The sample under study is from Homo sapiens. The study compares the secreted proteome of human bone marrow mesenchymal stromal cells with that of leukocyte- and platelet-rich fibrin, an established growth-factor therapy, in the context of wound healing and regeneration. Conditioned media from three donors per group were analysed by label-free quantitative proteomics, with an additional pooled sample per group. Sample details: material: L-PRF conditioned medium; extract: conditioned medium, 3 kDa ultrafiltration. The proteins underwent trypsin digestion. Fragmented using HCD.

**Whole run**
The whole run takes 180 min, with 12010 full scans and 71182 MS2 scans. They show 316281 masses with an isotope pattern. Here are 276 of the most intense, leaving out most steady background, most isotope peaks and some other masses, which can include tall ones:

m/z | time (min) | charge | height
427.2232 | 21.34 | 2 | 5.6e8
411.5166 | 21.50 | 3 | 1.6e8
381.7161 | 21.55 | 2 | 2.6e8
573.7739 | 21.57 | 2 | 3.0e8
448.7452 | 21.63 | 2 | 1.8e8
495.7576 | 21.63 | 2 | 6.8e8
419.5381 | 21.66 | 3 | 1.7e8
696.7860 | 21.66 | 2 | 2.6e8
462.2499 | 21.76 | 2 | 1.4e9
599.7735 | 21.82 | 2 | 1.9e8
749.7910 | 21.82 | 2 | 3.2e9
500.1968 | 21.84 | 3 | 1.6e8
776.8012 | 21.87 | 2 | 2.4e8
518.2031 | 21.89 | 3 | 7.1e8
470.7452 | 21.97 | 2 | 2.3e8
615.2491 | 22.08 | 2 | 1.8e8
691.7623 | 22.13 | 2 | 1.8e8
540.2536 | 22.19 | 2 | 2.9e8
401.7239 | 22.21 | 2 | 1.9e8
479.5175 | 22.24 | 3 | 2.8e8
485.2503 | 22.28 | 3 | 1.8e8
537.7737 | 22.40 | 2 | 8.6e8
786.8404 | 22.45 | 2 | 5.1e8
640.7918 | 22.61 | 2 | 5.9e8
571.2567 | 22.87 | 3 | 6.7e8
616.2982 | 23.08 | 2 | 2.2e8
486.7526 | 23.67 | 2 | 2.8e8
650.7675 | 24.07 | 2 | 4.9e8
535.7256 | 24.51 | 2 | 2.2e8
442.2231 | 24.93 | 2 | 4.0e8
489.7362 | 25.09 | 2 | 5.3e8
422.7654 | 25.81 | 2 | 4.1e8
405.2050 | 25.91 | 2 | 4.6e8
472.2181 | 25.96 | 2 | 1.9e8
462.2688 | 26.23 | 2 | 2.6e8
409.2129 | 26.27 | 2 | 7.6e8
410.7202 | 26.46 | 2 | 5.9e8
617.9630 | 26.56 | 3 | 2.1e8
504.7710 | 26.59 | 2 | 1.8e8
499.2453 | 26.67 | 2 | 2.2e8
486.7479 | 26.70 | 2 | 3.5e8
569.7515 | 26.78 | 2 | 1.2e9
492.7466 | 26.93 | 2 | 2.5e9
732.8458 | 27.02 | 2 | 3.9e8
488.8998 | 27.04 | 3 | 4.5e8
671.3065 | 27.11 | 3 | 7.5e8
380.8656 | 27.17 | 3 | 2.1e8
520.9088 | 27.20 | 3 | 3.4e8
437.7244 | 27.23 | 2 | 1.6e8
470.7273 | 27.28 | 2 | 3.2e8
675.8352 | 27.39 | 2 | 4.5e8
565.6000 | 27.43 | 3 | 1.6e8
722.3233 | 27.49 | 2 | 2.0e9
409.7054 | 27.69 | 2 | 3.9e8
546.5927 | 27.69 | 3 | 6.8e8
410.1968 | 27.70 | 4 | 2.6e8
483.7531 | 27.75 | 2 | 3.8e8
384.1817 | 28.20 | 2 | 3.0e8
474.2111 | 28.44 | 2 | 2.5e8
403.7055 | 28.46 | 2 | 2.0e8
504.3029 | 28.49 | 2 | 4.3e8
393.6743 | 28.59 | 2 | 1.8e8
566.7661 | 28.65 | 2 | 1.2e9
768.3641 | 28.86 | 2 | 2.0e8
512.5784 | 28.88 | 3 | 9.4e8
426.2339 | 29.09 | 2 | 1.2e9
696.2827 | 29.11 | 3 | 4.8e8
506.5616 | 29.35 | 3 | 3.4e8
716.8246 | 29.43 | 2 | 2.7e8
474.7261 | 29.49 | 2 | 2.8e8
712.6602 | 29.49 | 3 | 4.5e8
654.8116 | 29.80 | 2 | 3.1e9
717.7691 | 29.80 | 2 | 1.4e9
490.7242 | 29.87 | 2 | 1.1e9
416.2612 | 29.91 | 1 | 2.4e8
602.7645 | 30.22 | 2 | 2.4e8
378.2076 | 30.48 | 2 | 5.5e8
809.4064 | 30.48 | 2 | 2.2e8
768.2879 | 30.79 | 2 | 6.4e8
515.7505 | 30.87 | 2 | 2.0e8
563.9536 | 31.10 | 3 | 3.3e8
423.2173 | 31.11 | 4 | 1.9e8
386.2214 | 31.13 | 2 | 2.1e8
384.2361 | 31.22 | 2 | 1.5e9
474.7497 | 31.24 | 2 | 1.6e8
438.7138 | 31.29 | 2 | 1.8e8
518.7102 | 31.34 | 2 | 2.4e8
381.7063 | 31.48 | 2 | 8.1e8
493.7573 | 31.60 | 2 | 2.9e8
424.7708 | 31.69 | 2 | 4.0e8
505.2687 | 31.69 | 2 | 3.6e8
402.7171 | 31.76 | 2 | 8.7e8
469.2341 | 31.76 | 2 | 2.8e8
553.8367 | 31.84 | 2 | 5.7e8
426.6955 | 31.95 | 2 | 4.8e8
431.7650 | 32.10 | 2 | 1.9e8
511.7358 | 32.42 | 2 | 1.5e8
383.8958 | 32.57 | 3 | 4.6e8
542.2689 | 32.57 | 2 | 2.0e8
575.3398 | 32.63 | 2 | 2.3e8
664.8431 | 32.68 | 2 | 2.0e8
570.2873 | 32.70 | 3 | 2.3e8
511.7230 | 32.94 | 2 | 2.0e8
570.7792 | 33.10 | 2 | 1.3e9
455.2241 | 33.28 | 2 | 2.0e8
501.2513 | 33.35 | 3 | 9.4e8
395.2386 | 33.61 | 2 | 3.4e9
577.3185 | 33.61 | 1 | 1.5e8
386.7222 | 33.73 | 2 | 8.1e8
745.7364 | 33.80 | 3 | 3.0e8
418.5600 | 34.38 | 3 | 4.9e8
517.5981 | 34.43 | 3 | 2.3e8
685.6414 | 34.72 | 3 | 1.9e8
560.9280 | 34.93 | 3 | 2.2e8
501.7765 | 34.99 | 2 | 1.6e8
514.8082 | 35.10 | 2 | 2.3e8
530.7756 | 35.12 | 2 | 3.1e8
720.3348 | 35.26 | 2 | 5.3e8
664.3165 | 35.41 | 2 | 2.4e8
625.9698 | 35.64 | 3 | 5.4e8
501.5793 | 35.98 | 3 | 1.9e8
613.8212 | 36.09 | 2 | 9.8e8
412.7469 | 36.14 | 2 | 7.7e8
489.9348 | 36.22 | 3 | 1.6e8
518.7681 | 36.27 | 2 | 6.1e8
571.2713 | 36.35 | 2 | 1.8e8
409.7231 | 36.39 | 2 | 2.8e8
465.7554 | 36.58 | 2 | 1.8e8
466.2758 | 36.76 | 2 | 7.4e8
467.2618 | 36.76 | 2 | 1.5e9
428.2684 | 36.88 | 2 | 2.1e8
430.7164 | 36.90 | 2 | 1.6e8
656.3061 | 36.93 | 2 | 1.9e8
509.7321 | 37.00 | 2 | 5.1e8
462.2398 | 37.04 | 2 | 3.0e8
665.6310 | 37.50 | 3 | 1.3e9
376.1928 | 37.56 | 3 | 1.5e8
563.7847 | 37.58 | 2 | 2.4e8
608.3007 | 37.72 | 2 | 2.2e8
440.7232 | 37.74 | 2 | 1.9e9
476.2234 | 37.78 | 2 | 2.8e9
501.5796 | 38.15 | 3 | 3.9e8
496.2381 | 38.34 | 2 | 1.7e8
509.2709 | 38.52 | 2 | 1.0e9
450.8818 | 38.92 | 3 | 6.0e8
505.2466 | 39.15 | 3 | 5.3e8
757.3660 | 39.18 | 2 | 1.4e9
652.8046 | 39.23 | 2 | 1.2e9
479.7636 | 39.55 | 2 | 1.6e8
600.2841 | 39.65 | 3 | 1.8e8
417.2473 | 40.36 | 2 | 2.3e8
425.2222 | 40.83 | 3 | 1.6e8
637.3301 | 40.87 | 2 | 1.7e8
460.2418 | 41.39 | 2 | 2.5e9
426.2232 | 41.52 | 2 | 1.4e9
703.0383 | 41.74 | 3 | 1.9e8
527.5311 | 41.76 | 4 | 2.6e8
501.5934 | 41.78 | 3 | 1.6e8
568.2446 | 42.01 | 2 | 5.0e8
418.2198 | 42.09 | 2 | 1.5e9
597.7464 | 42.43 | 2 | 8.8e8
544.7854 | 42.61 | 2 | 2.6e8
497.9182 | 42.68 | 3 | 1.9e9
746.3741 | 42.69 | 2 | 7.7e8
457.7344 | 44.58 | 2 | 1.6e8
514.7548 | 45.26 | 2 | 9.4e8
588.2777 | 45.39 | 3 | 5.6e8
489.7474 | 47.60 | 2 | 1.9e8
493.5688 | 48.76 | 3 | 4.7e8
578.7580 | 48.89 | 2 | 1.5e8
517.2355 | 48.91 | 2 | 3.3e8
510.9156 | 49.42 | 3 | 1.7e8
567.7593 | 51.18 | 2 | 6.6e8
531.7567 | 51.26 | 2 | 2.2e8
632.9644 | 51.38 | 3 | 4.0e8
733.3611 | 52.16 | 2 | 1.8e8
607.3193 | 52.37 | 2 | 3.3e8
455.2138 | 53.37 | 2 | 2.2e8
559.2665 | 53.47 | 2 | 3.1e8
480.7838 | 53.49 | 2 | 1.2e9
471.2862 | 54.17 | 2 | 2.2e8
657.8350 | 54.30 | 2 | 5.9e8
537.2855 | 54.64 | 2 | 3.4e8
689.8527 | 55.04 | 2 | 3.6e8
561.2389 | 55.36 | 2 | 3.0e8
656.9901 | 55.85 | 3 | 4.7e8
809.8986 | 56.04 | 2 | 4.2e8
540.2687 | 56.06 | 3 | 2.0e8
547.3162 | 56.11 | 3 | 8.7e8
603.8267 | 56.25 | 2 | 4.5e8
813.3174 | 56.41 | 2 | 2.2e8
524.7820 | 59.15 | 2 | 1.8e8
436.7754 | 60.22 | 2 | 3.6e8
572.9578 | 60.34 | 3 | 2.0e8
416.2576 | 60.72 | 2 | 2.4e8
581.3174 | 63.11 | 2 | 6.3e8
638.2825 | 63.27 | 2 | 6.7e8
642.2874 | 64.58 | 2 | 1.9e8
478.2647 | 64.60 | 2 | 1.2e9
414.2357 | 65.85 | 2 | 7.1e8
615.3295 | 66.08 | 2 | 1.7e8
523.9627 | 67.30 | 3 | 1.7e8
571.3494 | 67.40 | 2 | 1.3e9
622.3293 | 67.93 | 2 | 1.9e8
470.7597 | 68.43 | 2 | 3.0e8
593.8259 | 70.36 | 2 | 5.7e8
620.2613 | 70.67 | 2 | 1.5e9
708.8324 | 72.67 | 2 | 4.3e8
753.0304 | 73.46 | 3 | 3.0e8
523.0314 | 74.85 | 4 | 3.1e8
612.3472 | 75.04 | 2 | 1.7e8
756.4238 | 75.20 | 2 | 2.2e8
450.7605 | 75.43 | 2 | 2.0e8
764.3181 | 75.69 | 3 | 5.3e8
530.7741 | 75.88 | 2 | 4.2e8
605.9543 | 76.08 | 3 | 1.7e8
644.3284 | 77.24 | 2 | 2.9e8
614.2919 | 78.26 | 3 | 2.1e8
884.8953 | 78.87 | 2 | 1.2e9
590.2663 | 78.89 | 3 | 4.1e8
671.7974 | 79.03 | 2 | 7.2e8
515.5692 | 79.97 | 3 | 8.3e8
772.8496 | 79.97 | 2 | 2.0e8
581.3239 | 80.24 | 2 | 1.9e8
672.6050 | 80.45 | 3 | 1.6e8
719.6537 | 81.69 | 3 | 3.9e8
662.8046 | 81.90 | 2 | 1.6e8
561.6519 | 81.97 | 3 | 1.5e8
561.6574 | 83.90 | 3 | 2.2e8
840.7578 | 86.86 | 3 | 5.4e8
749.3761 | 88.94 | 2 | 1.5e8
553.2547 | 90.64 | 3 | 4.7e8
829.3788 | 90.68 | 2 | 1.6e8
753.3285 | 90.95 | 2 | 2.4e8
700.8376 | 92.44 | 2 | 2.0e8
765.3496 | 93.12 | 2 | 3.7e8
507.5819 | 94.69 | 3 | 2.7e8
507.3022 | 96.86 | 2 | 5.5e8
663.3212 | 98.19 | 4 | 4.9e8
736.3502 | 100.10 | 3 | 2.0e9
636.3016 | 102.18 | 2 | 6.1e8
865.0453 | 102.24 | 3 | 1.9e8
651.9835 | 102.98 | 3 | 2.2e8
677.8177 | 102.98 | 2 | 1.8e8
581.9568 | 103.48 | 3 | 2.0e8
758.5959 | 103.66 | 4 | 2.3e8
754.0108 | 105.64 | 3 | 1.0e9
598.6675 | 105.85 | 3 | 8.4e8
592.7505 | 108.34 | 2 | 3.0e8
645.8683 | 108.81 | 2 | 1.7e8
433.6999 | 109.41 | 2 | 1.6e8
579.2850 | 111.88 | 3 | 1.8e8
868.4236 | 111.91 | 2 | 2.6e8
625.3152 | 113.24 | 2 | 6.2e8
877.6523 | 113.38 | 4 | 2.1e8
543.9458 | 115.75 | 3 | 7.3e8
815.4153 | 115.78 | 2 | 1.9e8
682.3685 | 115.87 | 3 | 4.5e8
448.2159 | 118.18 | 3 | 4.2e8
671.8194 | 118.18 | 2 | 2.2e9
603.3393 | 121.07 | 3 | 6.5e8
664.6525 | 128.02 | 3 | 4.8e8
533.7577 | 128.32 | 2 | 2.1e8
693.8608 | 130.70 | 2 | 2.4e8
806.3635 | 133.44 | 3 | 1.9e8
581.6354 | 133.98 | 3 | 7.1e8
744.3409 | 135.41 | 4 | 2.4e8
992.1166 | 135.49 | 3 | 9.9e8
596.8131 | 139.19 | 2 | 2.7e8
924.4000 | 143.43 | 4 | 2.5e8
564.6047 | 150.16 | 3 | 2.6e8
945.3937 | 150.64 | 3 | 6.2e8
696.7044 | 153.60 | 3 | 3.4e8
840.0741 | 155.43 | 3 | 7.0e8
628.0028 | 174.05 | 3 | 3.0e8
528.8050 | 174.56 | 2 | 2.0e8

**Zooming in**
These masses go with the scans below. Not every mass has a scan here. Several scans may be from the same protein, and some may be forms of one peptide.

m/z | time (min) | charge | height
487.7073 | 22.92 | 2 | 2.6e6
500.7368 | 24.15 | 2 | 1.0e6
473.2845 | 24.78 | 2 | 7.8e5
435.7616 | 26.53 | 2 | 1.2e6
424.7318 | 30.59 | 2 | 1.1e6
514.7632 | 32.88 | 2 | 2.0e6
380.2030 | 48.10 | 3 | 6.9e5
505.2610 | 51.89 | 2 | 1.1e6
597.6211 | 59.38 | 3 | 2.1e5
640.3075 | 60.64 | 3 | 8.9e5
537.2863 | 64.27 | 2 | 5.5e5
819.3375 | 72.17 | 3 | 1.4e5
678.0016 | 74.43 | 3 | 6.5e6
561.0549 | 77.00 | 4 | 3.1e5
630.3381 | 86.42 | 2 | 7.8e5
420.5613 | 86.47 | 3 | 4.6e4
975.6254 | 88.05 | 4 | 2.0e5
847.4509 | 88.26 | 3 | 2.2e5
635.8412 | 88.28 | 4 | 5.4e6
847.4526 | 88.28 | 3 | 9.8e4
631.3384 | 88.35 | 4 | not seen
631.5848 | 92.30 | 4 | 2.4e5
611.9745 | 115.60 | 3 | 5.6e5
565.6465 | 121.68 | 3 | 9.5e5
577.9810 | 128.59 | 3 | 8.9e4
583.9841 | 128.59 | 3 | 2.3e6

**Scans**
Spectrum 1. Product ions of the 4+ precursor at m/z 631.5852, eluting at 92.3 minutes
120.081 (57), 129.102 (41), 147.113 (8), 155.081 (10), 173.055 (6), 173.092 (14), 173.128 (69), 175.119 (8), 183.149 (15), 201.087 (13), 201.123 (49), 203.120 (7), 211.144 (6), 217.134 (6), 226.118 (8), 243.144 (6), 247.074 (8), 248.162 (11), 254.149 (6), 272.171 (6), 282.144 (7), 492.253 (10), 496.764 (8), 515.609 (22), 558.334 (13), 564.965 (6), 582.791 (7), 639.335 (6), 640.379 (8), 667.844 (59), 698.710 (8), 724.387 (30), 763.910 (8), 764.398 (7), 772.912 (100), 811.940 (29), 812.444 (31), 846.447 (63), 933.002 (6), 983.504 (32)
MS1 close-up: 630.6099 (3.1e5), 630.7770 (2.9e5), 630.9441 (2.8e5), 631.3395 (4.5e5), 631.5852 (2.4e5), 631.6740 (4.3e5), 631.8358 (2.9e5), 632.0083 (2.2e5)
Shortlist:
1) EAVMDINKPGPLFKPEN[-17.0265]GLLETK	speculative, 35%
Source protein: Vitamin K-dependent protein S (PROS1, P07225), if the peptide is right
What each peak is:
- 147.11: y1
- 248.16: y2
- 983.50: y9
- 492.25: y9²⁺
- 811.94: y15²⁺
- 933.00: y17²⁺
- 201.09: b2
- 129.10: y1-H2O
- 282.14: b3-H2O
- 173.09: a2
- 640.38: int. PGPLFK
- 120.08: immonium F
- 812.44: y15²⁺ 13C

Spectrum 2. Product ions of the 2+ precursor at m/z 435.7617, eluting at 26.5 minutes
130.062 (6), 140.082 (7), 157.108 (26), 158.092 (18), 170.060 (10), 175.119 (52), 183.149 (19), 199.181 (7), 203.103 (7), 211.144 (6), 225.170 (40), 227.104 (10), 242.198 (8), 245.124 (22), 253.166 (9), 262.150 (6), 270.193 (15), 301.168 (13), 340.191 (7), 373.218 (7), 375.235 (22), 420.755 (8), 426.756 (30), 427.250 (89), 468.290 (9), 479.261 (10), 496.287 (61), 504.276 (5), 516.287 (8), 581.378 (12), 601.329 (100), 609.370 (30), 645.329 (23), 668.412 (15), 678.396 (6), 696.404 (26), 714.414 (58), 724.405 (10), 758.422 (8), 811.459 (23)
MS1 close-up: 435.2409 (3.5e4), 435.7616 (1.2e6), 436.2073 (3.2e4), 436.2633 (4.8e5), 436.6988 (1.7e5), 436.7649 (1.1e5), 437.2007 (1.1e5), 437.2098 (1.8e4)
Shortlist:
1) RLPEISR	firm, 99%
Source protein: Vitamin K-dependent protein S (PROS1, P07225)
What each peak is:
- 175.12: y1
- 262.15: y2
- 375.24: y3
- 504.28: y4
- 601.33: y5
- 301.17: y5²⁺
- 714.41: y6
- 270.19: b2
- 496.29: b4
- 609.37: b5
- 696.40: b6
- 157.11: y1-H2O
- 158.09: y1-NH3
- 245.12: y2-NH3
- 253.17: b2-NH3
- 479.26: b4-NH3
- 678.40: b6-H2O
- 340.19: b6-NH3²⁺
- 242.20: a2
- 468.29: a4
- 581.38: a5
- 668.41: a6
- 426.76: precursor-H2O²⁺
- 427.25: precursor-NH3²⁺
- 183.15: int. LP-CO
- 211.14: int. LP
- 227.10: int. PE

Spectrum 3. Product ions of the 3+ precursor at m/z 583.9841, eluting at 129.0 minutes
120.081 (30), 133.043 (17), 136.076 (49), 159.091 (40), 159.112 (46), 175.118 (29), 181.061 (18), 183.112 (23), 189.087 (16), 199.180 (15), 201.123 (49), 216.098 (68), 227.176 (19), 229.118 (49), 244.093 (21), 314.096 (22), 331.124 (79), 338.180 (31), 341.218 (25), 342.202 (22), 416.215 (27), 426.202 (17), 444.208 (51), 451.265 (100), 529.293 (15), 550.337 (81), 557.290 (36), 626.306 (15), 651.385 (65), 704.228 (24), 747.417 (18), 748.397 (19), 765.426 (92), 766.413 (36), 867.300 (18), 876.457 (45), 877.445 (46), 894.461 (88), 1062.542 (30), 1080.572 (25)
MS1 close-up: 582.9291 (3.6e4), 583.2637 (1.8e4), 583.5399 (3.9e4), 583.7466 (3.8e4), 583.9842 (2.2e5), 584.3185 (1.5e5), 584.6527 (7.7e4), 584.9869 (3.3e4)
Shortlist:
1) SQDILLSVENTVIYR	firm, 99%
Source protein: Vitamin K-dependent protein S (PROS1, P07225)
What each peak is:
- 175.12: y1
- 338.18: y2
- 451.27: y3
- 550.34: y4
- 651.39: y5
- 765.43: y6
- 894.46: y7
- 1080.57: y9
- 216.10: b2
- 331.12: b3
- 444.21: b4
- 557.29: b5
- 747.42: y6-H2O
- 748.40: y6-NH3
- 876.46: y7-H2O
- 877.45: y7-NH3
- 1062.54: y9-H2O
- 314.10: b3-NH3
- 426.20: b4-H2O
- 416.22: a4
- 529.29: a5
- 183.11: int. LS-H2O
- 199.18: int. IL-CO
- 201.12: int. LS
- 227.18: int. IL
- 229.12: int. DI
- 244.09: int. QD
- 342.20: int. DIL
- 136.08: immonium Y

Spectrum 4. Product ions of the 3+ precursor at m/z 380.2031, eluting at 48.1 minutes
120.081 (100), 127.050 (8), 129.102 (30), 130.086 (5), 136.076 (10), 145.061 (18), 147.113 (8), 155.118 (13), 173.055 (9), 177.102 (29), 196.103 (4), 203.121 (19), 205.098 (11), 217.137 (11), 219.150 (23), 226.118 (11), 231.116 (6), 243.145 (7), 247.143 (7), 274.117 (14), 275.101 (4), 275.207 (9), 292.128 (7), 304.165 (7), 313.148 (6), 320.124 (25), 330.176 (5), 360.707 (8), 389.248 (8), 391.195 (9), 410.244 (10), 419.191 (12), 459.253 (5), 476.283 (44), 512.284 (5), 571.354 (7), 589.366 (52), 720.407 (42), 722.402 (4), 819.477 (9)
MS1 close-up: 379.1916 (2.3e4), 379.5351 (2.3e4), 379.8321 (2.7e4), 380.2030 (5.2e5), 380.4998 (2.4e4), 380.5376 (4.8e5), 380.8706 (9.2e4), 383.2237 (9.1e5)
Shortlist:
1) N[+0.9840]GFVMLSNKK	firm, 99%
Source protein: Vitamin K-dependent protein S (PROS1, P07225)
What each peak is:
- 147.11: y1
- 275.21: y2
- 389.25: y3
- 476.28: y4
- 589.37: y5
- 720.41: y6
- 360.71: y6²⁺
- 819.48: y7
- 410.24: y7²⁺
- 512.28: y9²⁺
- 173.06: b2
- 320.12: b3
- 419.19: b4
- 129.10: y1-H2O
- 130.09: y1-NH3
- 459.25: y4-NH3
- 571.35: y5-H2O
- 145.06: a2
- 292.13: a3
- 391.20: a4
- 177.10: int. GF-CO
- 203.12: int. VM-CO
- 205.10: int. GF
- 219.15: int. FV-CO
- 231.12: int. VM
- 243.15: int. NK
- 247.14: int. FV
- 304.17: int. GFV
- 330.18: int. SNK
- 120.08: immonium F

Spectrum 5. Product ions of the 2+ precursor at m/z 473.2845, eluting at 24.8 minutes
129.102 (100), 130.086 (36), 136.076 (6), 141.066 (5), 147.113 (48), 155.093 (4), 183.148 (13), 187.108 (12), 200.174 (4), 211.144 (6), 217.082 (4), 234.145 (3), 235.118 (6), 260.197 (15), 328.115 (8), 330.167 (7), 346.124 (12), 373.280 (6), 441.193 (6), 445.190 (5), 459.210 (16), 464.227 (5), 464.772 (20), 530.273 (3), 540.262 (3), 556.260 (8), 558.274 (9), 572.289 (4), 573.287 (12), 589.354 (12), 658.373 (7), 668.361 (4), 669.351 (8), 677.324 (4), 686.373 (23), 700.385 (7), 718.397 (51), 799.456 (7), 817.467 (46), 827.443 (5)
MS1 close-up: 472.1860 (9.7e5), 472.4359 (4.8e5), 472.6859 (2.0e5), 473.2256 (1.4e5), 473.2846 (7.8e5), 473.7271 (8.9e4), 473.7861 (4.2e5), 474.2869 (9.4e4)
Shortlist:
1) KVESELIK	firm, 99%
Source protein: Vitamin K-dependent protein S (PROS1, P07225) (or a close relative)
What each peak is:
- 147.11: y1
- 260.20: y2
- 373.28: y3
- 589.35: y5
- 718.40: y6
- 817.47: y7
- 573.29: b5
- 686.37: b6
- 799.46: b7
- 129.10: y1-H2O
- 130.09: y1-NH3
- 700.39: y6-H2O
- 211.14: b2-NH3
- 556.26: b5-NH3
- 668.36: b6-H2O
- 669.35: b6-NH3
- 200.17: a2
- 658.37: a6
- 464.77: precursor-NH3²⁺
- 217.08: int. ES
- 328.12: int. ESE-H2O
- 330.17: int. SEL
- 346.12: int. ESE
- 445.19: int. VESE
- 459.21: int. ESEL

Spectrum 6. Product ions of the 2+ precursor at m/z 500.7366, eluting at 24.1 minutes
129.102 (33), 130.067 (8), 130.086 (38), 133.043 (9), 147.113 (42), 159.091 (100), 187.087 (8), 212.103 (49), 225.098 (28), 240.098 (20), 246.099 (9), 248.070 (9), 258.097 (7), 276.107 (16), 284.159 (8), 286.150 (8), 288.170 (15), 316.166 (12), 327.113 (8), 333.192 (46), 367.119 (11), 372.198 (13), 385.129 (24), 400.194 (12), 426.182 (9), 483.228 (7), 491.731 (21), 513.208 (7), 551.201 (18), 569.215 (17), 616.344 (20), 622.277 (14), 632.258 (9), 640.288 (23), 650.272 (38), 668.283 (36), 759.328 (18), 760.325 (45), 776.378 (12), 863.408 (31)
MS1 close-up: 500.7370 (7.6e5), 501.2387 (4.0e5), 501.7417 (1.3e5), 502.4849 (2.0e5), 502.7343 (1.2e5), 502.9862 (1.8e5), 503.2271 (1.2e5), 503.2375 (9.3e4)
Shortlist:
1) HSC[+57.0215]PSVWK	firm, 99%
Source protein: Vitamin K-dependent protein S (PROS1, P07225)
What each peak is:
- 147.11: y1
- 333.19: y2
- 616.34: y5
- 776.38: y6
- 863.41: y7
- 225.10: b2
- 385.13: b3
- 569.22: b5
- 668.28: b6
- 129.10: y1-H2O
- 130.09: y1-NH3
- 316.17: y2-NH3
- 367.12: b3-H2O
- 551.20: b5-H2O
- 276.11: b5-H2O²⁺
- 650.27: b6-H2O
- 640.29: a6
- 491.73: precursor-H2O²⁺
- 248.07: int. SC[+57.0215]
- 284.16: int. PSV
- 133.04: immonium C(cam)
- 159.09: immonium W

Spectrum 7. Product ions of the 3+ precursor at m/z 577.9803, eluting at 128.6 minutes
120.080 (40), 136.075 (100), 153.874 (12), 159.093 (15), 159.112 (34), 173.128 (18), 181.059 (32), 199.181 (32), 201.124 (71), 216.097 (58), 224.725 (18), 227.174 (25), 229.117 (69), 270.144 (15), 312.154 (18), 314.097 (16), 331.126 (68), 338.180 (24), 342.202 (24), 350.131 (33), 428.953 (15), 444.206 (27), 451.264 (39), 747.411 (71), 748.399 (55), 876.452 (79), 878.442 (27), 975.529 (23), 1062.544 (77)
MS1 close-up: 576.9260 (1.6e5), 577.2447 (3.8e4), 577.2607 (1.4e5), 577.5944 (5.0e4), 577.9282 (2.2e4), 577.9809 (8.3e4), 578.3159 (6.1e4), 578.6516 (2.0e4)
Relative to scan 3, the neutral mass is about 18.01 Da lighter. Recurring here: that scan's b2, b3, b4, y2 and y3. Moved by the same mass: scan 3's y6 to 747.41, y7 to 876.45, y9 to 1062.54.
Shortlist:
1) SQDILLSVENT[-18.0106]VIYR	good, 85%
Source protein: Vitamin K-dependent protein S (PROS1, P07225)
What each peak is:
- 338.18: y2
- 451.26: y3
- 747.41: y6
- 876.45: y7
- 975.53: y8
- 1062.54: y9
- 216.10: b2
- 331.13: b3
- 444.21: b4
- 314.10: b3-NH3
- 173.13: int. LS-CO
- 199.18: int. IL-CO
- 201.12: int. LS
- 227.17: int. IL
- 229.12: int. DI
- 342.20: int. DIL
- 136.08: immonium Y

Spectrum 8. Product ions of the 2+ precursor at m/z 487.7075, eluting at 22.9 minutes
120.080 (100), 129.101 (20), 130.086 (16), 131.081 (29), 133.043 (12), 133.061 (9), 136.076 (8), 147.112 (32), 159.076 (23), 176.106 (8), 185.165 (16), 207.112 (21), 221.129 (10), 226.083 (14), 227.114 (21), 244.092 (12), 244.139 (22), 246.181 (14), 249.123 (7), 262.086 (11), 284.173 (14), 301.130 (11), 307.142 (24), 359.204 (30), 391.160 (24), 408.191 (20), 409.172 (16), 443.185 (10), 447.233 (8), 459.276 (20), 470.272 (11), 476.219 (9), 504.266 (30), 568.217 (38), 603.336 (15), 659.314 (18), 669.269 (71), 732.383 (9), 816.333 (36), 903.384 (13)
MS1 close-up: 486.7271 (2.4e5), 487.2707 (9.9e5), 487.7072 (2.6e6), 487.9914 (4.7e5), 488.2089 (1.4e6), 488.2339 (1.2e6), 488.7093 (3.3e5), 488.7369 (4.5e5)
Shortlist:
1) ASFTC[+57.0215]TC[+57.0215]K	firm, 99%
Source protein: Vitamin K-dependent protein S (PROS1, P07225)
What each peak is:
- 147.11: y1
- 307.14: y2
- 408.19: y3
- 568.22: y4
- 669.27: y5
- 816.33: y6
- 159.08: b2
- 129.10: y1-H2O
- 130.09: y1-NH3
- 391.16: y3-NH3
- 443.19: y7-H2O²⁺
- 131.08: a2
- 221.13: int. FT-CO
- 249.12: int. FT
- 262.09: int. TC[+57.0215]
- 120.08: immonium F
- 133.04: immonium C(cam)

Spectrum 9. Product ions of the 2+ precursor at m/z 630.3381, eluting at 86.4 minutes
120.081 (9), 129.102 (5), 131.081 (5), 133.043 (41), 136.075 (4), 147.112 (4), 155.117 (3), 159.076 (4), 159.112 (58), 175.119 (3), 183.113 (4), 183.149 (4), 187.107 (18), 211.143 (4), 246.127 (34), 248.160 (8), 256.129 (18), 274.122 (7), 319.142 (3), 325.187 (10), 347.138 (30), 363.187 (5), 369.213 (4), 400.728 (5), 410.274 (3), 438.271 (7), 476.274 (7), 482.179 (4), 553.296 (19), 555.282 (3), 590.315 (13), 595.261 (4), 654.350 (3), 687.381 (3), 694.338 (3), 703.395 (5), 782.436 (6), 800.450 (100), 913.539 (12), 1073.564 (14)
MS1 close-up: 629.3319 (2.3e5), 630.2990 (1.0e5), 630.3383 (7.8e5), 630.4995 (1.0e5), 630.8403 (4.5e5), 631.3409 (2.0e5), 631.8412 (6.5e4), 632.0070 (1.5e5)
Shortlist:
1) SVC[+57.0215]LPLNLDTK	firm, 99%
Source protein: Vitamin K-dependent protein S (PROS1, P07225)
What each peak is:
- 147.11: y1
- 248.16: y2
- 363.19: y3
- 476.27: y4
- 590.32: y5
- 703.40: y6
- 800.45: y7
- 400.73: y7²⁺
- 913.54: y8
- 1073.56: y9
- 187.11: b2
- 347.14: b3
- 129.10: y1-H2O
- 782.44: y7-H2O
- 159.11: a2
- 319.14: a3
- 183.15: int. LP-CO
- 211.14: int. LP
- 246.13: int. C[+57.0215]L-CO
- 274.12: int. C[+57.0215]L
- 325.19: int. PLN
- 438.27: int. LPLN
- 553.30: int. PLNLD
- 133.04: immonium C(cam)

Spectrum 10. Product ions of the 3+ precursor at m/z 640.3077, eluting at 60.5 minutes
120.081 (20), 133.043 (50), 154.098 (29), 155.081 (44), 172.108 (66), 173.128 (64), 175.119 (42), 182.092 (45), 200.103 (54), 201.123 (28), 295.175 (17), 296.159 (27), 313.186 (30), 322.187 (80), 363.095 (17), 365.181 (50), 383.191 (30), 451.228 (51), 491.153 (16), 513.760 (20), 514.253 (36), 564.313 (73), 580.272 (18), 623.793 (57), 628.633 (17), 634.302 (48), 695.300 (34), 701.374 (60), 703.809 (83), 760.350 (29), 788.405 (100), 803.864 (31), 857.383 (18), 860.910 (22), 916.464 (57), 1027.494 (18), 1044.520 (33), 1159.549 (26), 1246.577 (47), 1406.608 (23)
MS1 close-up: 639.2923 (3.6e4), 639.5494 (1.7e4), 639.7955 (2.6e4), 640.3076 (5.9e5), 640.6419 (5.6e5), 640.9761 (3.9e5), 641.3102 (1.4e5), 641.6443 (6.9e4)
Shortlist:
1) QALSLC[+57.0215]SDQQSHLEFR	firm, 99%
Source protein: Vitamin K-dependent protein S (PROS1, P07225)
What each peak is:
- 175.12: y1
- 322.19: y2
- 451.23: y3
- 564.31: y4
- 701.37: y5
- 788.41: y6
- 916.46: y7
- 1044.52: y8
- 1159.55: y9
- 580.27: y9²⁺
- 1246.58: y10
- 623.79: y10²⁺
- 1406.61: y11
- 703.81: y11²⁺
- 760.35: y12²⁺
- 803.86: y13²⁺
- 200.10: b2
- 313.19: b3
- 1027.49: y8-NH3
- 513.76: y8-H2O²⁺
- 514.25: y8-NH3²⁺
- 695.30: y11-NH3²⁺
- 182.09: b2-H2O
- 295.18: b3-H2O
- 296.16: b3-NH3
- 383.19: b4-NH3
- 857.38: b8-H2O
- 172.11: a2
- 634.30: precursor-H2O³⁺
- 173.13: int. LS-CO
- 201.12: int. LS
- 363.10: int. C[+57.0215]SD
- 491.15: int. C[+57.0215]SDQ
- 120.08: immonium F
- 133.04: immonium C(cam)

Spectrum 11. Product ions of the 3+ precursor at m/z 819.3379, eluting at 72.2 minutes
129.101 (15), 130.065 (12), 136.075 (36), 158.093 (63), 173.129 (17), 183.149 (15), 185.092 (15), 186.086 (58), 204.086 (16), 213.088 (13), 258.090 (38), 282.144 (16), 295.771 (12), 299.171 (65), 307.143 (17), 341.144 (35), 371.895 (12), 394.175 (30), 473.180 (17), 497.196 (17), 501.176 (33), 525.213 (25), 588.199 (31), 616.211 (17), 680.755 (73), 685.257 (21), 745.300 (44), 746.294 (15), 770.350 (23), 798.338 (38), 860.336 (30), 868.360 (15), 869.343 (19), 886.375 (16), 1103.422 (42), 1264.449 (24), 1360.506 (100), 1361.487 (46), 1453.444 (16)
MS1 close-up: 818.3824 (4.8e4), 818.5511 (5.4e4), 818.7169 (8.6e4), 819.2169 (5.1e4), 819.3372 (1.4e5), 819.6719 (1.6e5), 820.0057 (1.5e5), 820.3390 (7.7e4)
Shortlist:
1) NAIPDQC[+57.0215]SPLPC[+57.0215]NEDGYMSC[+57.0215]K	firm, 99%
Source protein: Vitamin K-dependent protein S (PROS1, P07225)
What each peak is:
- 307.14: y2
- 394.18: y3
- 525.21: y4
- 745.30: y6
- 860.34: y7
- 1103.42: y9
- 1360.51: y11
- 680.76: y11²⁺
- 186.09: b2
- 299.17: b3
- 886.38: b8
- 129.10: y1-H2O
- 282.14: b3-NH3
- 868.36: b8-H2O
- 869.34: b8-NH3
- 158.09: a2
- 185.09: int. SP
- 213.09: int. PD
- 258.09: int. PC[+57.0215]
- 341.14: int. PDQ
- 473.18: int. QC[+57.0215]SP
- 501.18: int. PDQC[+57.0215]
- 685.26: int. PDQC[+57.0215]SP
- 136.08: immonium Y

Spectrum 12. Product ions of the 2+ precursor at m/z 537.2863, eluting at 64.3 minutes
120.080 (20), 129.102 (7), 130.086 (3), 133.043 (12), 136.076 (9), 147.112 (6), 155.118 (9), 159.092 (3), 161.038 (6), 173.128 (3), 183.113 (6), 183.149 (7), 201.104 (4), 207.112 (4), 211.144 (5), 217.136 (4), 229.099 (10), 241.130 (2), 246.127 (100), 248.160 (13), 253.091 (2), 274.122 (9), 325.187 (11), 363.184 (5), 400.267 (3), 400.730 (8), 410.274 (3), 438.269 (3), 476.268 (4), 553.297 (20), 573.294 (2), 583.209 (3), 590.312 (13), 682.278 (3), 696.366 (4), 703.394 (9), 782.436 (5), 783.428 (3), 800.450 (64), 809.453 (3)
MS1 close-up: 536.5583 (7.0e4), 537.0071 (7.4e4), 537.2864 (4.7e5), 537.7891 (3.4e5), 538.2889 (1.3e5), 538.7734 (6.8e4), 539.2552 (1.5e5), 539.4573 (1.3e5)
Relative to scan 9, this peptide measures about 186.10 Da lighter. Shared peaks include that scan's y1, y2, y3, y4, y5, y6, y7 and y7²⁺.
Shortlist:
1) C[+57.0215]LPLNLDTK	firm, 99%
Source protein: Vitamin K-dependent protein S (PROS1, P07225)
What each peak is:
- 147.11: y1
- 248.16: y2
- 363.18: y3
- 476.27: y4
- 590.31: y5
- 703.39: y6
- 800.45: y7
- 400.73: y7²⁺
- 274.12: b2
- 129.10: y1-H2O
- 130.09: y1-NH3
- 573.29: y5-NH3
- 782.44: y7-H2O
- 783.43: y7-NH3
- 133.04: a1
- 246.13: a2
- 183.15: int. LP-CO
- 211.14: int. LP
- 325.19: int. PLN
- 438.27: int. LPLN
- 553.30: int. PLNLD

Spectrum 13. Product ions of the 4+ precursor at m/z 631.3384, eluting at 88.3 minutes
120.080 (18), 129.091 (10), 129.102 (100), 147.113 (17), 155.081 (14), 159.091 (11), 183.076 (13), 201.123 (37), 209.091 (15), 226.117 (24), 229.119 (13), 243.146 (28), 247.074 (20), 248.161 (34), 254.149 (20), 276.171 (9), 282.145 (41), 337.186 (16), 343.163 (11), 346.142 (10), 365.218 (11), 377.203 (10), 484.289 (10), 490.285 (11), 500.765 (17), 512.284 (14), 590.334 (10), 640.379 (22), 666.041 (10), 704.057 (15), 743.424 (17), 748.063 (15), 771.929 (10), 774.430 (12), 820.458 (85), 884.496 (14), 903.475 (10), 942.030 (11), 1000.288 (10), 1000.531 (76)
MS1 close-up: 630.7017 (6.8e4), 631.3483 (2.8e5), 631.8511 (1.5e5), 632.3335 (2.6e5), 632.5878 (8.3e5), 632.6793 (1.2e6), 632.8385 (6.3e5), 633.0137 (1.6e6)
Shortlist:
1) [-18.0106]-EAVMDINKPGPLFKPENGLLETK	fair, 70%
Source protein: Vitamin K-dependent protein S (PROS1, P07225), if the peptide is right
What each peak is:
- 147.11: y1
- 248.16: y2
- 377.20: y3
- 490.29: y4
- 774.43: y7
- 903.48: y8
- 1000.53: y9
- 500.77: y9²⁺
- 743.42: y13²⁺
- 771.93: y14²⁺
- 820.46: y15²⁺
- 884.50: y16²⁺
- 704.06: y19³⁺
- 183.08: b2
- 282.15: b3
- 129.10: y1-H2O
- 155.08: a2
- 254.15: a3
- 201.12: int. DI-CO
- 229.12: int. DI
- 243.15: int. NK
- 247.07: int. MD
- 276.17: int. FK
- 343.16: int. DIN
- 346.14: int. VMD
- 365.22: int. PGPL
- 512.28: int. PGPLF
- 640.38: int. PGPLFK
- 120.08: immonium F

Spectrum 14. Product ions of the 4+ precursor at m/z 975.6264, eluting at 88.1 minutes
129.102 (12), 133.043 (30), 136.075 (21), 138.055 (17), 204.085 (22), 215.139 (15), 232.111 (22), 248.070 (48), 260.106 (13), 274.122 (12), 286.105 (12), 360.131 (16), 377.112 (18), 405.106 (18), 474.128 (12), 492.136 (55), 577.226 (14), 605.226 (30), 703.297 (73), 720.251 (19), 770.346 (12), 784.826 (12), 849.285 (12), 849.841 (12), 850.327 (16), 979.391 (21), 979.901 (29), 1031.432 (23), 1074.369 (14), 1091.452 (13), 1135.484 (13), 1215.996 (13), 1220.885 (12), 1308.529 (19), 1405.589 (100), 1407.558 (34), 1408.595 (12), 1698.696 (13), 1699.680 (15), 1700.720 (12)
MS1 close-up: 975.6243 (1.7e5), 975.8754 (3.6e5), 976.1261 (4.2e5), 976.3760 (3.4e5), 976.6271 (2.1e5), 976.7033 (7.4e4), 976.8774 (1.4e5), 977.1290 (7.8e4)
Shortlist:
1) SC[+57.0215]EDIDEC[+57.0215]SENM[+15.9949]C[+57.0215]AQLC[+57.0215]VNYPGGYTC[+57.0215]YC[+57.0215]DGKK	good, 90%
Source protein: Vitamin K-dependent protein S (PROS1, P07225)
What each peak is:
- 770.35: y6
- 1031.43: y8
- 1308.53: y11
- 1405.59: y12
- 703.30: y12²⁺
- 784.83: y13²⁺
- 248.07: b2
- 377.11: b3
- 492.14: b4
- 605.23: b5
- 720.25: b6
- 849.29: b7
- 129.10: y1-H2O
- 474.13: b4-H2O
- 577.23: a5
- 232.11: int. C[+57.0215]V-CO
- 260.11: int. C[+57.0215]V
- 274.12: int. LC[+57.0215]
- 360.13: int. C[+57.0215]AQ
- 405.11: int. C[+57.0215]ED
- 133.04: immonium C(cam)
- 136.08: immonium Y

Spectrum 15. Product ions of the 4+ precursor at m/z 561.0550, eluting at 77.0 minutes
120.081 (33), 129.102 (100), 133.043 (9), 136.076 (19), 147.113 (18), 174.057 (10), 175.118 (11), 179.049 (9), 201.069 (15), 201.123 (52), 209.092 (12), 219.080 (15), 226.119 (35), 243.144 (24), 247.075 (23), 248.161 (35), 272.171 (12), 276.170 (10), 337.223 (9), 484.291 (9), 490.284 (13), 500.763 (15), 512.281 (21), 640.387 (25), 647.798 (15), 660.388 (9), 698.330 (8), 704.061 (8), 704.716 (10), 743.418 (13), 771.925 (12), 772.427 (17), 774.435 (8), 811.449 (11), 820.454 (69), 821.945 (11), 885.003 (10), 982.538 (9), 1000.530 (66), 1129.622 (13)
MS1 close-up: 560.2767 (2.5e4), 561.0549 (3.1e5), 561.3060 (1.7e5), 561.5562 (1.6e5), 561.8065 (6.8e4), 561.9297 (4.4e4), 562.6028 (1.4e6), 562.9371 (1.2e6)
Shortlist:
1) MDINKPGPLFKPENGLLETK	firm, 99%
Source protein: Vitamin K-dependent protein S (PROS1, P07225)
What each peak is:
- 147.11: y1
- 248.16: y2
- 490.28: y4
- 660.39: y6
- 774.44: y7
- 1000.53: y9
- 500.76: y9²⁺
- 743.42: y13²⁺
- 771.93: y14²⁺
- 820.45: y15²⁺
- 704.06: y19³⁺
- 247.08: b2
- 129.10: y1-H2O
- 811.45: y15-H2O²⁺
- 219.08: a2
- 243.14: int. NK
- 276.17: int. FK
- 120.08: immonium F
- 772.43: y14²⁺ 13C

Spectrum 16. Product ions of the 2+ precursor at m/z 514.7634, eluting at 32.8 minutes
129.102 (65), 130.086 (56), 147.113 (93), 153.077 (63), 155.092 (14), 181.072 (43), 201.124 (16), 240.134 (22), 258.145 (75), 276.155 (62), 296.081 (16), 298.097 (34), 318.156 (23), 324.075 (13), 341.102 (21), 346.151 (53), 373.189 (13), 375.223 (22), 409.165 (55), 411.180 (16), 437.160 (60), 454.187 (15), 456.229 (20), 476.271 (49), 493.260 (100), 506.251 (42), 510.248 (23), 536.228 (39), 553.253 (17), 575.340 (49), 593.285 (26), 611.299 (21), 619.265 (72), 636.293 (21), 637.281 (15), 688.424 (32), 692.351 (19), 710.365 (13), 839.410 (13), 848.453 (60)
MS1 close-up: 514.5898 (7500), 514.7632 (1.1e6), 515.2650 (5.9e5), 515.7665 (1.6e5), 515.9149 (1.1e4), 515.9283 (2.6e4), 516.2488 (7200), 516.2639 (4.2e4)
Shortlist:
1) [+43.0058]-HC[+57.0215]LVTVEK	good, 90%
Source protein: Vitamin K-dependent protein S (PROS1, P07225)
What each peak is:
- 147.11: y1
- 276.16: y2
- 375.22: y3
- 476.27: y4
- 575.34: y5
- 688.42: y6
- 848.45: y7
- 181.07: b1
- 341.10: b2
- 454.19: b3
- 553.25: b4
- 129.10: y1-H2O
- 130.09: y1-NH3
- 258.15: y2-H2O
- 636.29: b5-H2O
- 153.08: a1
- 506.25: precursor-NH3²⁺
- 201.12: int. VT
- 373.19: int. C[+57.0215]LV

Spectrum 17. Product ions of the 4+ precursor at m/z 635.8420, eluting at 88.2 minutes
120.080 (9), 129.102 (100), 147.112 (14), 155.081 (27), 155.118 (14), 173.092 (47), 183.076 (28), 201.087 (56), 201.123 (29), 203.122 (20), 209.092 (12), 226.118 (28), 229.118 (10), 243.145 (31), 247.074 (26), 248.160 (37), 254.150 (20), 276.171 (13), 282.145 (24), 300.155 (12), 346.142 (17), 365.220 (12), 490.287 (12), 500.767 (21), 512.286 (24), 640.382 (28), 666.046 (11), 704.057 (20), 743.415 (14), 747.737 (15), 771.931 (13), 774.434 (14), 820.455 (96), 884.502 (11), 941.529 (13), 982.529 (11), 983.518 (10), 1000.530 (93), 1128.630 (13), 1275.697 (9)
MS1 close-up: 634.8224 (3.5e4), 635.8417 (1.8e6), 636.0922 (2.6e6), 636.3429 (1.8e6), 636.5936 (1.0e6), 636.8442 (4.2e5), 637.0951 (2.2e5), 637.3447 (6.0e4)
Compared with scan 15, this peptide measures about 299.15 Da heavier. The peaks in common include that scan's y4, y7, y9, y9²⁺, y13²⁺, y14²⁺, y15²⁺ and y19³⁺.
Shortlist:
1) EAVMDINKPGPLFKPENGLLETK	firm, 99%
Source protein: Vitamin K-dependent protein S (PROS1, P07225)
What each peak is:
- 147.11: y1
- 248.16: y2
- 490.29: y4
- 774.43: y7
- 1000.53: y9
- 500.77: y9²⁺
- 1128.63: y10
- 1275.70: y11
- 743.42: y13²⁺
- 771.93: y14²⁺
- 820.46: y15²⁺
- 884.50: y16²⁺
- 941.53: y17²⁺
- 704.06: y19³⁺
- 747.74: y20³⁺
- 201.09: b2
- 300.16: b3
- 129.10: y1-H2O
- 183.08: b2-H2O
- 282.15: b3-H2O
- 173.09: a2
- 155.08: int. PG
- 201.12: int. DI-CO
- 229.12: int. DI
- 243.15: int. NK
- 247.07: int. MD
- 276.17: int. FK
- 346.14: int. VMD
- 365.22: int. PGPL
- 512.29: int. PGPLF
- 640.38: int. PGPLFK
- 120.08: immonium F

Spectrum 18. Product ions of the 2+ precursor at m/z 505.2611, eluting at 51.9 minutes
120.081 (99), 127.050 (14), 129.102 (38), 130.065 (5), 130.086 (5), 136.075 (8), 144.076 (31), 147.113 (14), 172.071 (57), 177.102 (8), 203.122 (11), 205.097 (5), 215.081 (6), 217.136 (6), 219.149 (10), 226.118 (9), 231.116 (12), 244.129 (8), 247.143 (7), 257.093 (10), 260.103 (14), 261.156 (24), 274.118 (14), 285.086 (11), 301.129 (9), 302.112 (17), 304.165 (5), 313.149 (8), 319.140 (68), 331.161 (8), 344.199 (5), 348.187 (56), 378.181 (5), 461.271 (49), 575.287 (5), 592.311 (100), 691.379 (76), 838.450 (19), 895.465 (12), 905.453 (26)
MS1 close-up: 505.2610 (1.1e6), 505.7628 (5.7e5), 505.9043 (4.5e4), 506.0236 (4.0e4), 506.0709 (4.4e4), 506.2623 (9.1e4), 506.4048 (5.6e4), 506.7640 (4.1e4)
Shortlist:
1) NGFVMLSNK	firm, 99%
Source protein: Vitamin K-dependent protein S (PROS1, P07225)
What each peak is:
- 147.11: y1
- 261.16: y2
- 348.19: y3
- 461.27: y4
- 592.31: y5
- 691.38: y6
- 838.45: y7
- 895.47: y8
- 172.07: b2
- 319.14: b3
- 129.10: y1-H2O
- 130.09: y1-NH3
- 244.13: y2-NH3
- 331.16: y3-NH3
- 575.29: y5-NH3
- 301.13: b3-H2O
- 302.11: b3-NH3
- 144.08: a2
- 177.10: int. GF-CO
- 203.12: int. VM-CO
- 205.10: int. GF
- 219.15: int. FV-CO
- 231.12: int. VM
- 247.14: int. FV
- 304.17: int. GFV
- 344.20: int. VML
- 378.18: int. FVM
- 120.08: immonium F

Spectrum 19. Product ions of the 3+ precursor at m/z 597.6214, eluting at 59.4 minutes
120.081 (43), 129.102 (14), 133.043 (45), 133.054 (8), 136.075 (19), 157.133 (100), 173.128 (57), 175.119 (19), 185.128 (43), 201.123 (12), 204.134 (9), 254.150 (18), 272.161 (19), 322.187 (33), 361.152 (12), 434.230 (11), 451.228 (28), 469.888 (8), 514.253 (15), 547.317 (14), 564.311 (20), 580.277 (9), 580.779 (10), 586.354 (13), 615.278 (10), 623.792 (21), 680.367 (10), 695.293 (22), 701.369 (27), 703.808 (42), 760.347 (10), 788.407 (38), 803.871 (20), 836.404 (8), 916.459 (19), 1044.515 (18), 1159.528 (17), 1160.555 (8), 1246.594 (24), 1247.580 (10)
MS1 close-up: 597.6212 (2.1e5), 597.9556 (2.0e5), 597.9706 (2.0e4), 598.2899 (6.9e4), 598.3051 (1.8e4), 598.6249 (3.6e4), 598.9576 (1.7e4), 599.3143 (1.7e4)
Compared with scan 10, the neutral mass is about 128.06 Da lighter. Recurring here: scan 10's y7, y8, y9²⁺, y10, y10²⁺, y11²⁺, y12²⁺ and y13²⁺. Moved by the same mass: scan 10's b3 to 185.13 (b2 here).
Shortlist:
1) ALSLC[+57.0215]SDQQSHLEFR	firm, 99%
Source protein: Vitamin K-dependent protein S (PROS1, P07225)
What each peak is:
- 175.12: y1
- 322.19: y2
- 451.23: y3
- 564.31: y4
- 701.37: y5
- 788.41: y6
- 916.46: y7
- 1044.52: y8
- 580.28: y9²⁺
- 1246.59: y10
- 623.79: y10²⁺
- 703.81: y11²⁺
- 760.35: y12²⁺
- 803.87: y13²⁺
- 185.13: b2
- 272.16: b3
- 514.25: y8-NH3²⁺
- 615.28: y10-NH3²⁺
- 695.29: y11-NH3²⁺
- 254.15: b3-H2O
- 157.13: a2
- 173.13: int. LS-CO
- 201.12: int. LS
- 361.15: int. SLC[+57.0215]
- 120.08: immonium F
- 133.04: immonium C(cam)
- 580.78: y9²⁺ 13C

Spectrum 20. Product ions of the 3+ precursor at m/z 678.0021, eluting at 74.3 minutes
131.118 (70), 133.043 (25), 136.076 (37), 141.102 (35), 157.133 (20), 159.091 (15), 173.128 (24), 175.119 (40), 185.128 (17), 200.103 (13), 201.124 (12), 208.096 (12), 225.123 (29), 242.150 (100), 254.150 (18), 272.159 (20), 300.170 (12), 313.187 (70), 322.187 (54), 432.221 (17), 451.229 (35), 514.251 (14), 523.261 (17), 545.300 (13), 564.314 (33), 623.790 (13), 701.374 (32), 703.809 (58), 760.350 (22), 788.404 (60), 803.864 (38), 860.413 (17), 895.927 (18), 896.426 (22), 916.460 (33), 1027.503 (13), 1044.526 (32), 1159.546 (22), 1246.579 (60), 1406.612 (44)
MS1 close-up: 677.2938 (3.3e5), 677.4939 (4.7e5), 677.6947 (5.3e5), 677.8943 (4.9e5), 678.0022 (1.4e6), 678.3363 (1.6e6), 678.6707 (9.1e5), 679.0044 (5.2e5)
Compared with scan 10, this peptide measures about 113.08 Da heavier. The peaks in common include scan 10's y8, y9, y10, y10²⁺, y11, y11²⁺, y12²⁺ and y13²⁺. Shifted by that mass: that scan's b2 to 313.19 (b3 here).
Shortlist:
1) IQALSLC[+57.0215]SDQQSHLEFR	firm, 99%
Source protein: Vitamin K-dependent protein S (PROS1, P07225)
What each peak is:
- 175.12: y1
- 322.19: y2
- 451.23: y3
- 564.31: y4
- 701.37: y5
- 788.40: y6
- 916.46: y7
- 1044.53: y8
- 1159.55: y9
- 1246.58: y10
- 623.79: y10²⁺
- 1406.61: y11
- 703.81: y11²⁺
- 760.35: y12²⁺
- 803.86: y13²⁺
- 860.41: y14²⁺
- 895.93: y15²⁺
- 242.15: b2
- 313.19: b3
- 1027.50: y8-NH3
- 514.25: y8-NH3²⁺
- 225.12: b2-NH3
- 157.13: int. AL-CO
- 173.13: int. LS-CO
- 185.13: int. AL
- 200.10: int. QA
- 201.12: int. LS
- 254.15: int. ALS-H2O
- 272.16: int. ALS
- 133.04: immonium C(cam)
- 896.43: y15²⁺ 13C

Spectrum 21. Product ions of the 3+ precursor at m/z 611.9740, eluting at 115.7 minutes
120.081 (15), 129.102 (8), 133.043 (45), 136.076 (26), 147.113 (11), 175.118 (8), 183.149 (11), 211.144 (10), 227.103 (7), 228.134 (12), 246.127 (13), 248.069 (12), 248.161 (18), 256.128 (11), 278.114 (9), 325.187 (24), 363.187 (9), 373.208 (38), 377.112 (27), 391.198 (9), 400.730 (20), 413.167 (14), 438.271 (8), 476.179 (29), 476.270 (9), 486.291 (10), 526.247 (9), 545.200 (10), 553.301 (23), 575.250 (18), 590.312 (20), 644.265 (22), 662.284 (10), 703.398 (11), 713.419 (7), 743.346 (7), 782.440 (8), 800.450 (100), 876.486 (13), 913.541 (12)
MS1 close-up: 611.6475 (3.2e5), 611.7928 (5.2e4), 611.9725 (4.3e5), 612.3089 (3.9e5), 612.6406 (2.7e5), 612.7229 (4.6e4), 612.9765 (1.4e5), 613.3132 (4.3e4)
Compared with scan 9, this peptide measures about 574.24 Da heavier. Recurring here: that scan's y2, y3, y4, y5, y6, y7, y7²⁺ and y8.
Shortlist:
1) SC[+57.0215]EVVSVC[+57.0215]LPLNLDTK	firm, 99%
Source protein: Vitamin K-dependent protein S (PROS1, P07225)
What each peak is:
- 147.11: y1
- 248.16: y2
- 363.19: y3
- 476.27: y4
- 590.31: y5
- 703.40: y6
- 800.45: y7
- 400.73: y7²⁺
- 913.54: y8
- 248.07: b2
- 377.11: b3
- 476.18: b4
- 575.25: b5
- 662.28: b6
- 129.10: y1-H2O
- 782.44: y7-H2O
- 644.27: b6-H2O
- 743.35: b7-H2O
- 183.15: int. LP-CO
- 211.14: int. LP
- 228.13: int. LN
- 325.19: int. PLN
- 438.27: int. LPLN
- 553.30: int. PLNLD
- 133.04: immonium C(cam)

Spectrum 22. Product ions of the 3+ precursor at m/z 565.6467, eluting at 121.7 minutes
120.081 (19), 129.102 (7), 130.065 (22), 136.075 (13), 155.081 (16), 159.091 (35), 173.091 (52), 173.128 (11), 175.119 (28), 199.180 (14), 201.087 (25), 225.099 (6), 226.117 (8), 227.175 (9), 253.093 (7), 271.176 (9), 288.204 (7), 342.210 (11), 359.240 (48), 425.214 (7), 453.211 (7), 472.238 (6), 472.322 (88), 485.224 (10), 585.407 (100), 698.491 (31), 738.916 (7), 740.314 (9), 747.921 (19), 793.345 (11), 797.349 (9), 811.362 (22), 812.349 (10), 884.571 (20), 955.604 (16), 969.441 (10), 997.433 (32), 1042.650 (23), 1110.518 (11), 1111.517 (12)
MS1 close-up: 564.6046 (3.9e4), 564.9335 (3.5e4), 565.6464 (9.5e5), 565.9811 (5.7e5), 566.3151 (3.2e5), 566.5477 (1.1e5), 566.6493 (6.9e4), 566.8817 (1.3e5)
Shortlist:
1) AESIDHSAWLLIALR	firm, 99%
Source protein: Vitamin K-dependent protein S (PROS1, P07225)
What each peak is:
- 175.12: y1
- 288.20: y2
- 359.24: y3
- 472.32: y4
- 585.41: y5
- 698.49: y6
- 884.57: y7
- 955.60: y8
- 1042.65: y9
- 747.92: y13²⁺
- 201.09: b2
- 740.31: b7
- 811.36: b8
- 997.43: b9
- 1110.52: b10
- 271.18: y2-NH3
- 342.21: y3-NH3
- 738.92: y13-H2O²⁺
- 793.35: b8-H2O
- 173.09: a2
- 969.44: a9
- 199.18: int. LL-CO
- 225.10: int. HS
- 227.18: int. LL
- 253.09: int. DH
- 453.21: int. SIDH
- 159.09: immonium W
- 1111.52: b10 13C

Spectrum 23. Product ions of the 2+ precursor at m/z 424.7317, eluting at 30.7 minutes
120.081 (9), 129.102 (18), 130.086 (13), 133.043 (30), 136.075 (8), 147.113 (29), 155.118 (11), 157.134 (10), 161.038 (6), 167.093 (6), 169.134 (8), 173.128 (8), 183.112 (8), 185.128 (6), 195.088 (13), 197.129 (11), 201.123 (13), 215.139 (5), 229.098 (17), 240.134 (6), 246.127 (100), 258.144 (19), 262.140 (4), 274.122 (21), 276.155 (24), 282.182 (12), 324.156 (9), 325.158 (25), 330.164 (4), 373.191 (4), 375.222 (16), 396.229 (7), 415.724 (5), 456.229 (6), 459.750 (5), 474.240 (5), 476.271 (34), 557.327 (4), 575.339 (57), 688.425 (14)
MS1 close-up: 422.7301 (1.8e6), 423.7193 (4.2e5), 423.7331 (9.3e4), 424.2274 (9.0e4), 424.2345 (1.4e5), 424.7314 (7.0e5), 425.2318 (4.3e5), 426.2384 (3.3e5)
Against scan 16, the neutral mass is about 180.06 Da lighter. The peaks in common include that scan's y1, y2, y3, y4, y5 and y6. Shifted by that mass: scan 16's b3 to 274.12 (b2 here), b4 to 373.19 (b3 here).
Shortlist:
1) C[+57.0215]LVTVEK	firm, 99%
Source protein: Vitamin K-dependent protein S (PROS1, P07225)
What each peak is:
- 147.11: y1
- 276.16: y2
- 375.22: y3
- 476.27: y4
- 575.34: y5
- 688.43: y6
- 274.12: b2
- 373.19: b3
- 474.24: b4
- 129.10: y1-H2O
- 130.09: y1-NH3
- 258.14: y2-H2O
- 557.33: y5-H2O
- 456.23: b4-H2O
- 133.04: a1
- 246.13: a2
- 415.72: precursor-H2O²⁺
- 173.13: int. VT-CO
- 183.11: int. VT-H2O
- 201.12: int. VT
- 330.16: int. TVE

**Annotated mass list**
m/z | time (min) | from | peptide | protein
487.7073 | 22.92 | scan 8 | ASFTC[+57.0215]TC[+57.0215]K | PROS1
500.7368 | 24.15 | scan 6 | HSC[+57.0215]PSVWK | PROS1
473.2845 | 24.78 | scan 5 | KVESELIK | PROS1 (or a close relative)
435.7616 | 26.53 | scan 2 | RLPEISR | PROS1
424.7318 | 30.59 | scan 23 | C[+57.0215]LVTVEK | PROS1
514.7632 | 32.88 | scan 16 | [+43.0058]-HC[+57.0215]LVTVEK | PROS1
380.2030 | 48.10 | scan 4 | N[+0.9840]GFVMLSNKK | PROS1
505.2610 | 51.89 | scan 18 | NGFVMLSNK | PROS1
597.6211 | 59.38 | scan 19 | ALSLC[+57.0215]SDQQSHLEFR | PROS1
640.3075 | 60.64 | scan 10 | QALSLC[+57.0215]SDQQSHLEFR | PROS1
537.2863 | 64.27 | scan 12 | C[+57.0215]LPLNLDTK | PROS1
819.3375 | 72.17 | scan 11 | NAIPDQC[+57.0215]SPLPC[+57.0215]NEDGYMSC[+57.0215]K | PROS1
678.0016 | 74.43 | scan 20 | IQALSLC[+57.0215]SDQQSHLEFR | PROS1
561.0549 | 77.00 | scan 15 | MDINKPGPLFKPENGLLETK | PROS1
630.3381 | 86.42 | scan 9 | SVC[+57.0215]LPLNLDTK | PROS1
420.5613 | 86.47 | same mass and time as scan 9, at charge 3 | SVC[+57.0215]LPLNLDTK | PROS1
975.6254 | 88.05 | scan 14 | SC[+57.0215]EDIDEC[+57.0215]SENM[+15.9949]C[+57.0215]AQLC[+57.0215]VNYPGGYTC[+57.0215]YC[+57.0215]DGKK | PROS1
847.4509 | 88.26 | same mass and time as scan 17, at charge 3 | EAVMDINKPGPLFKPENGLLETK | PROS1
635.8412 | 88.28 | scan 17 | EAVMDINKPGPLFKPENGLLETK | PROS1
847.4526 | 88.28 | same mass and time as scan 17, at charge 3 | EAVMDINKPGPLFKPENGLLETK | PROS1
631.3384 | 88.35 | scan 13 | [-18.0106]-EAVMDINKPGPLFKPENGLLETK (uncertain) | PROS1, if the peptide is right
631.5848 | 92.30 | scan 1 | EAVMDINKPGPLFKPEN[-17.0265]GLLETK (only a guess) | PROS1, if the peptide is right
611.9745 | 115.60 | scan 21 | SC[+57.0215]EVVSVC[+57.0215]LPLNLDTK | PROS1
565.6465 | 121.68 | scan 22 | AESIDHSAWLLIALR | PROS1
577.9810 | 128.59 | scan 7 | SQDILLSVENT[-18.0106]VIYR | PROS1
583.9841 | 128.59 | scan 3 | SQDILLSVENTVIYR | PROS1

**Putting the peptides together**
- Scans 2, 3, 4, 5, 6, 7, 8, 9, 10, 11, 12, 14, 15, 16, 17, 18, 19, 20, 21, 22 and 23: 20 peptides of Vitamin K-dependent protein S (PROS1, P07225). These scans cover residues 115-135, 139-146, 188-197, 240-271, 281-296, 316-322, 341-355, 402-424, 433-440, 474-481, 547-578 and 664-671 of its 676 residues. 1 of the peptides could also come from a close relative. Scans 1 and 13 may belong here too.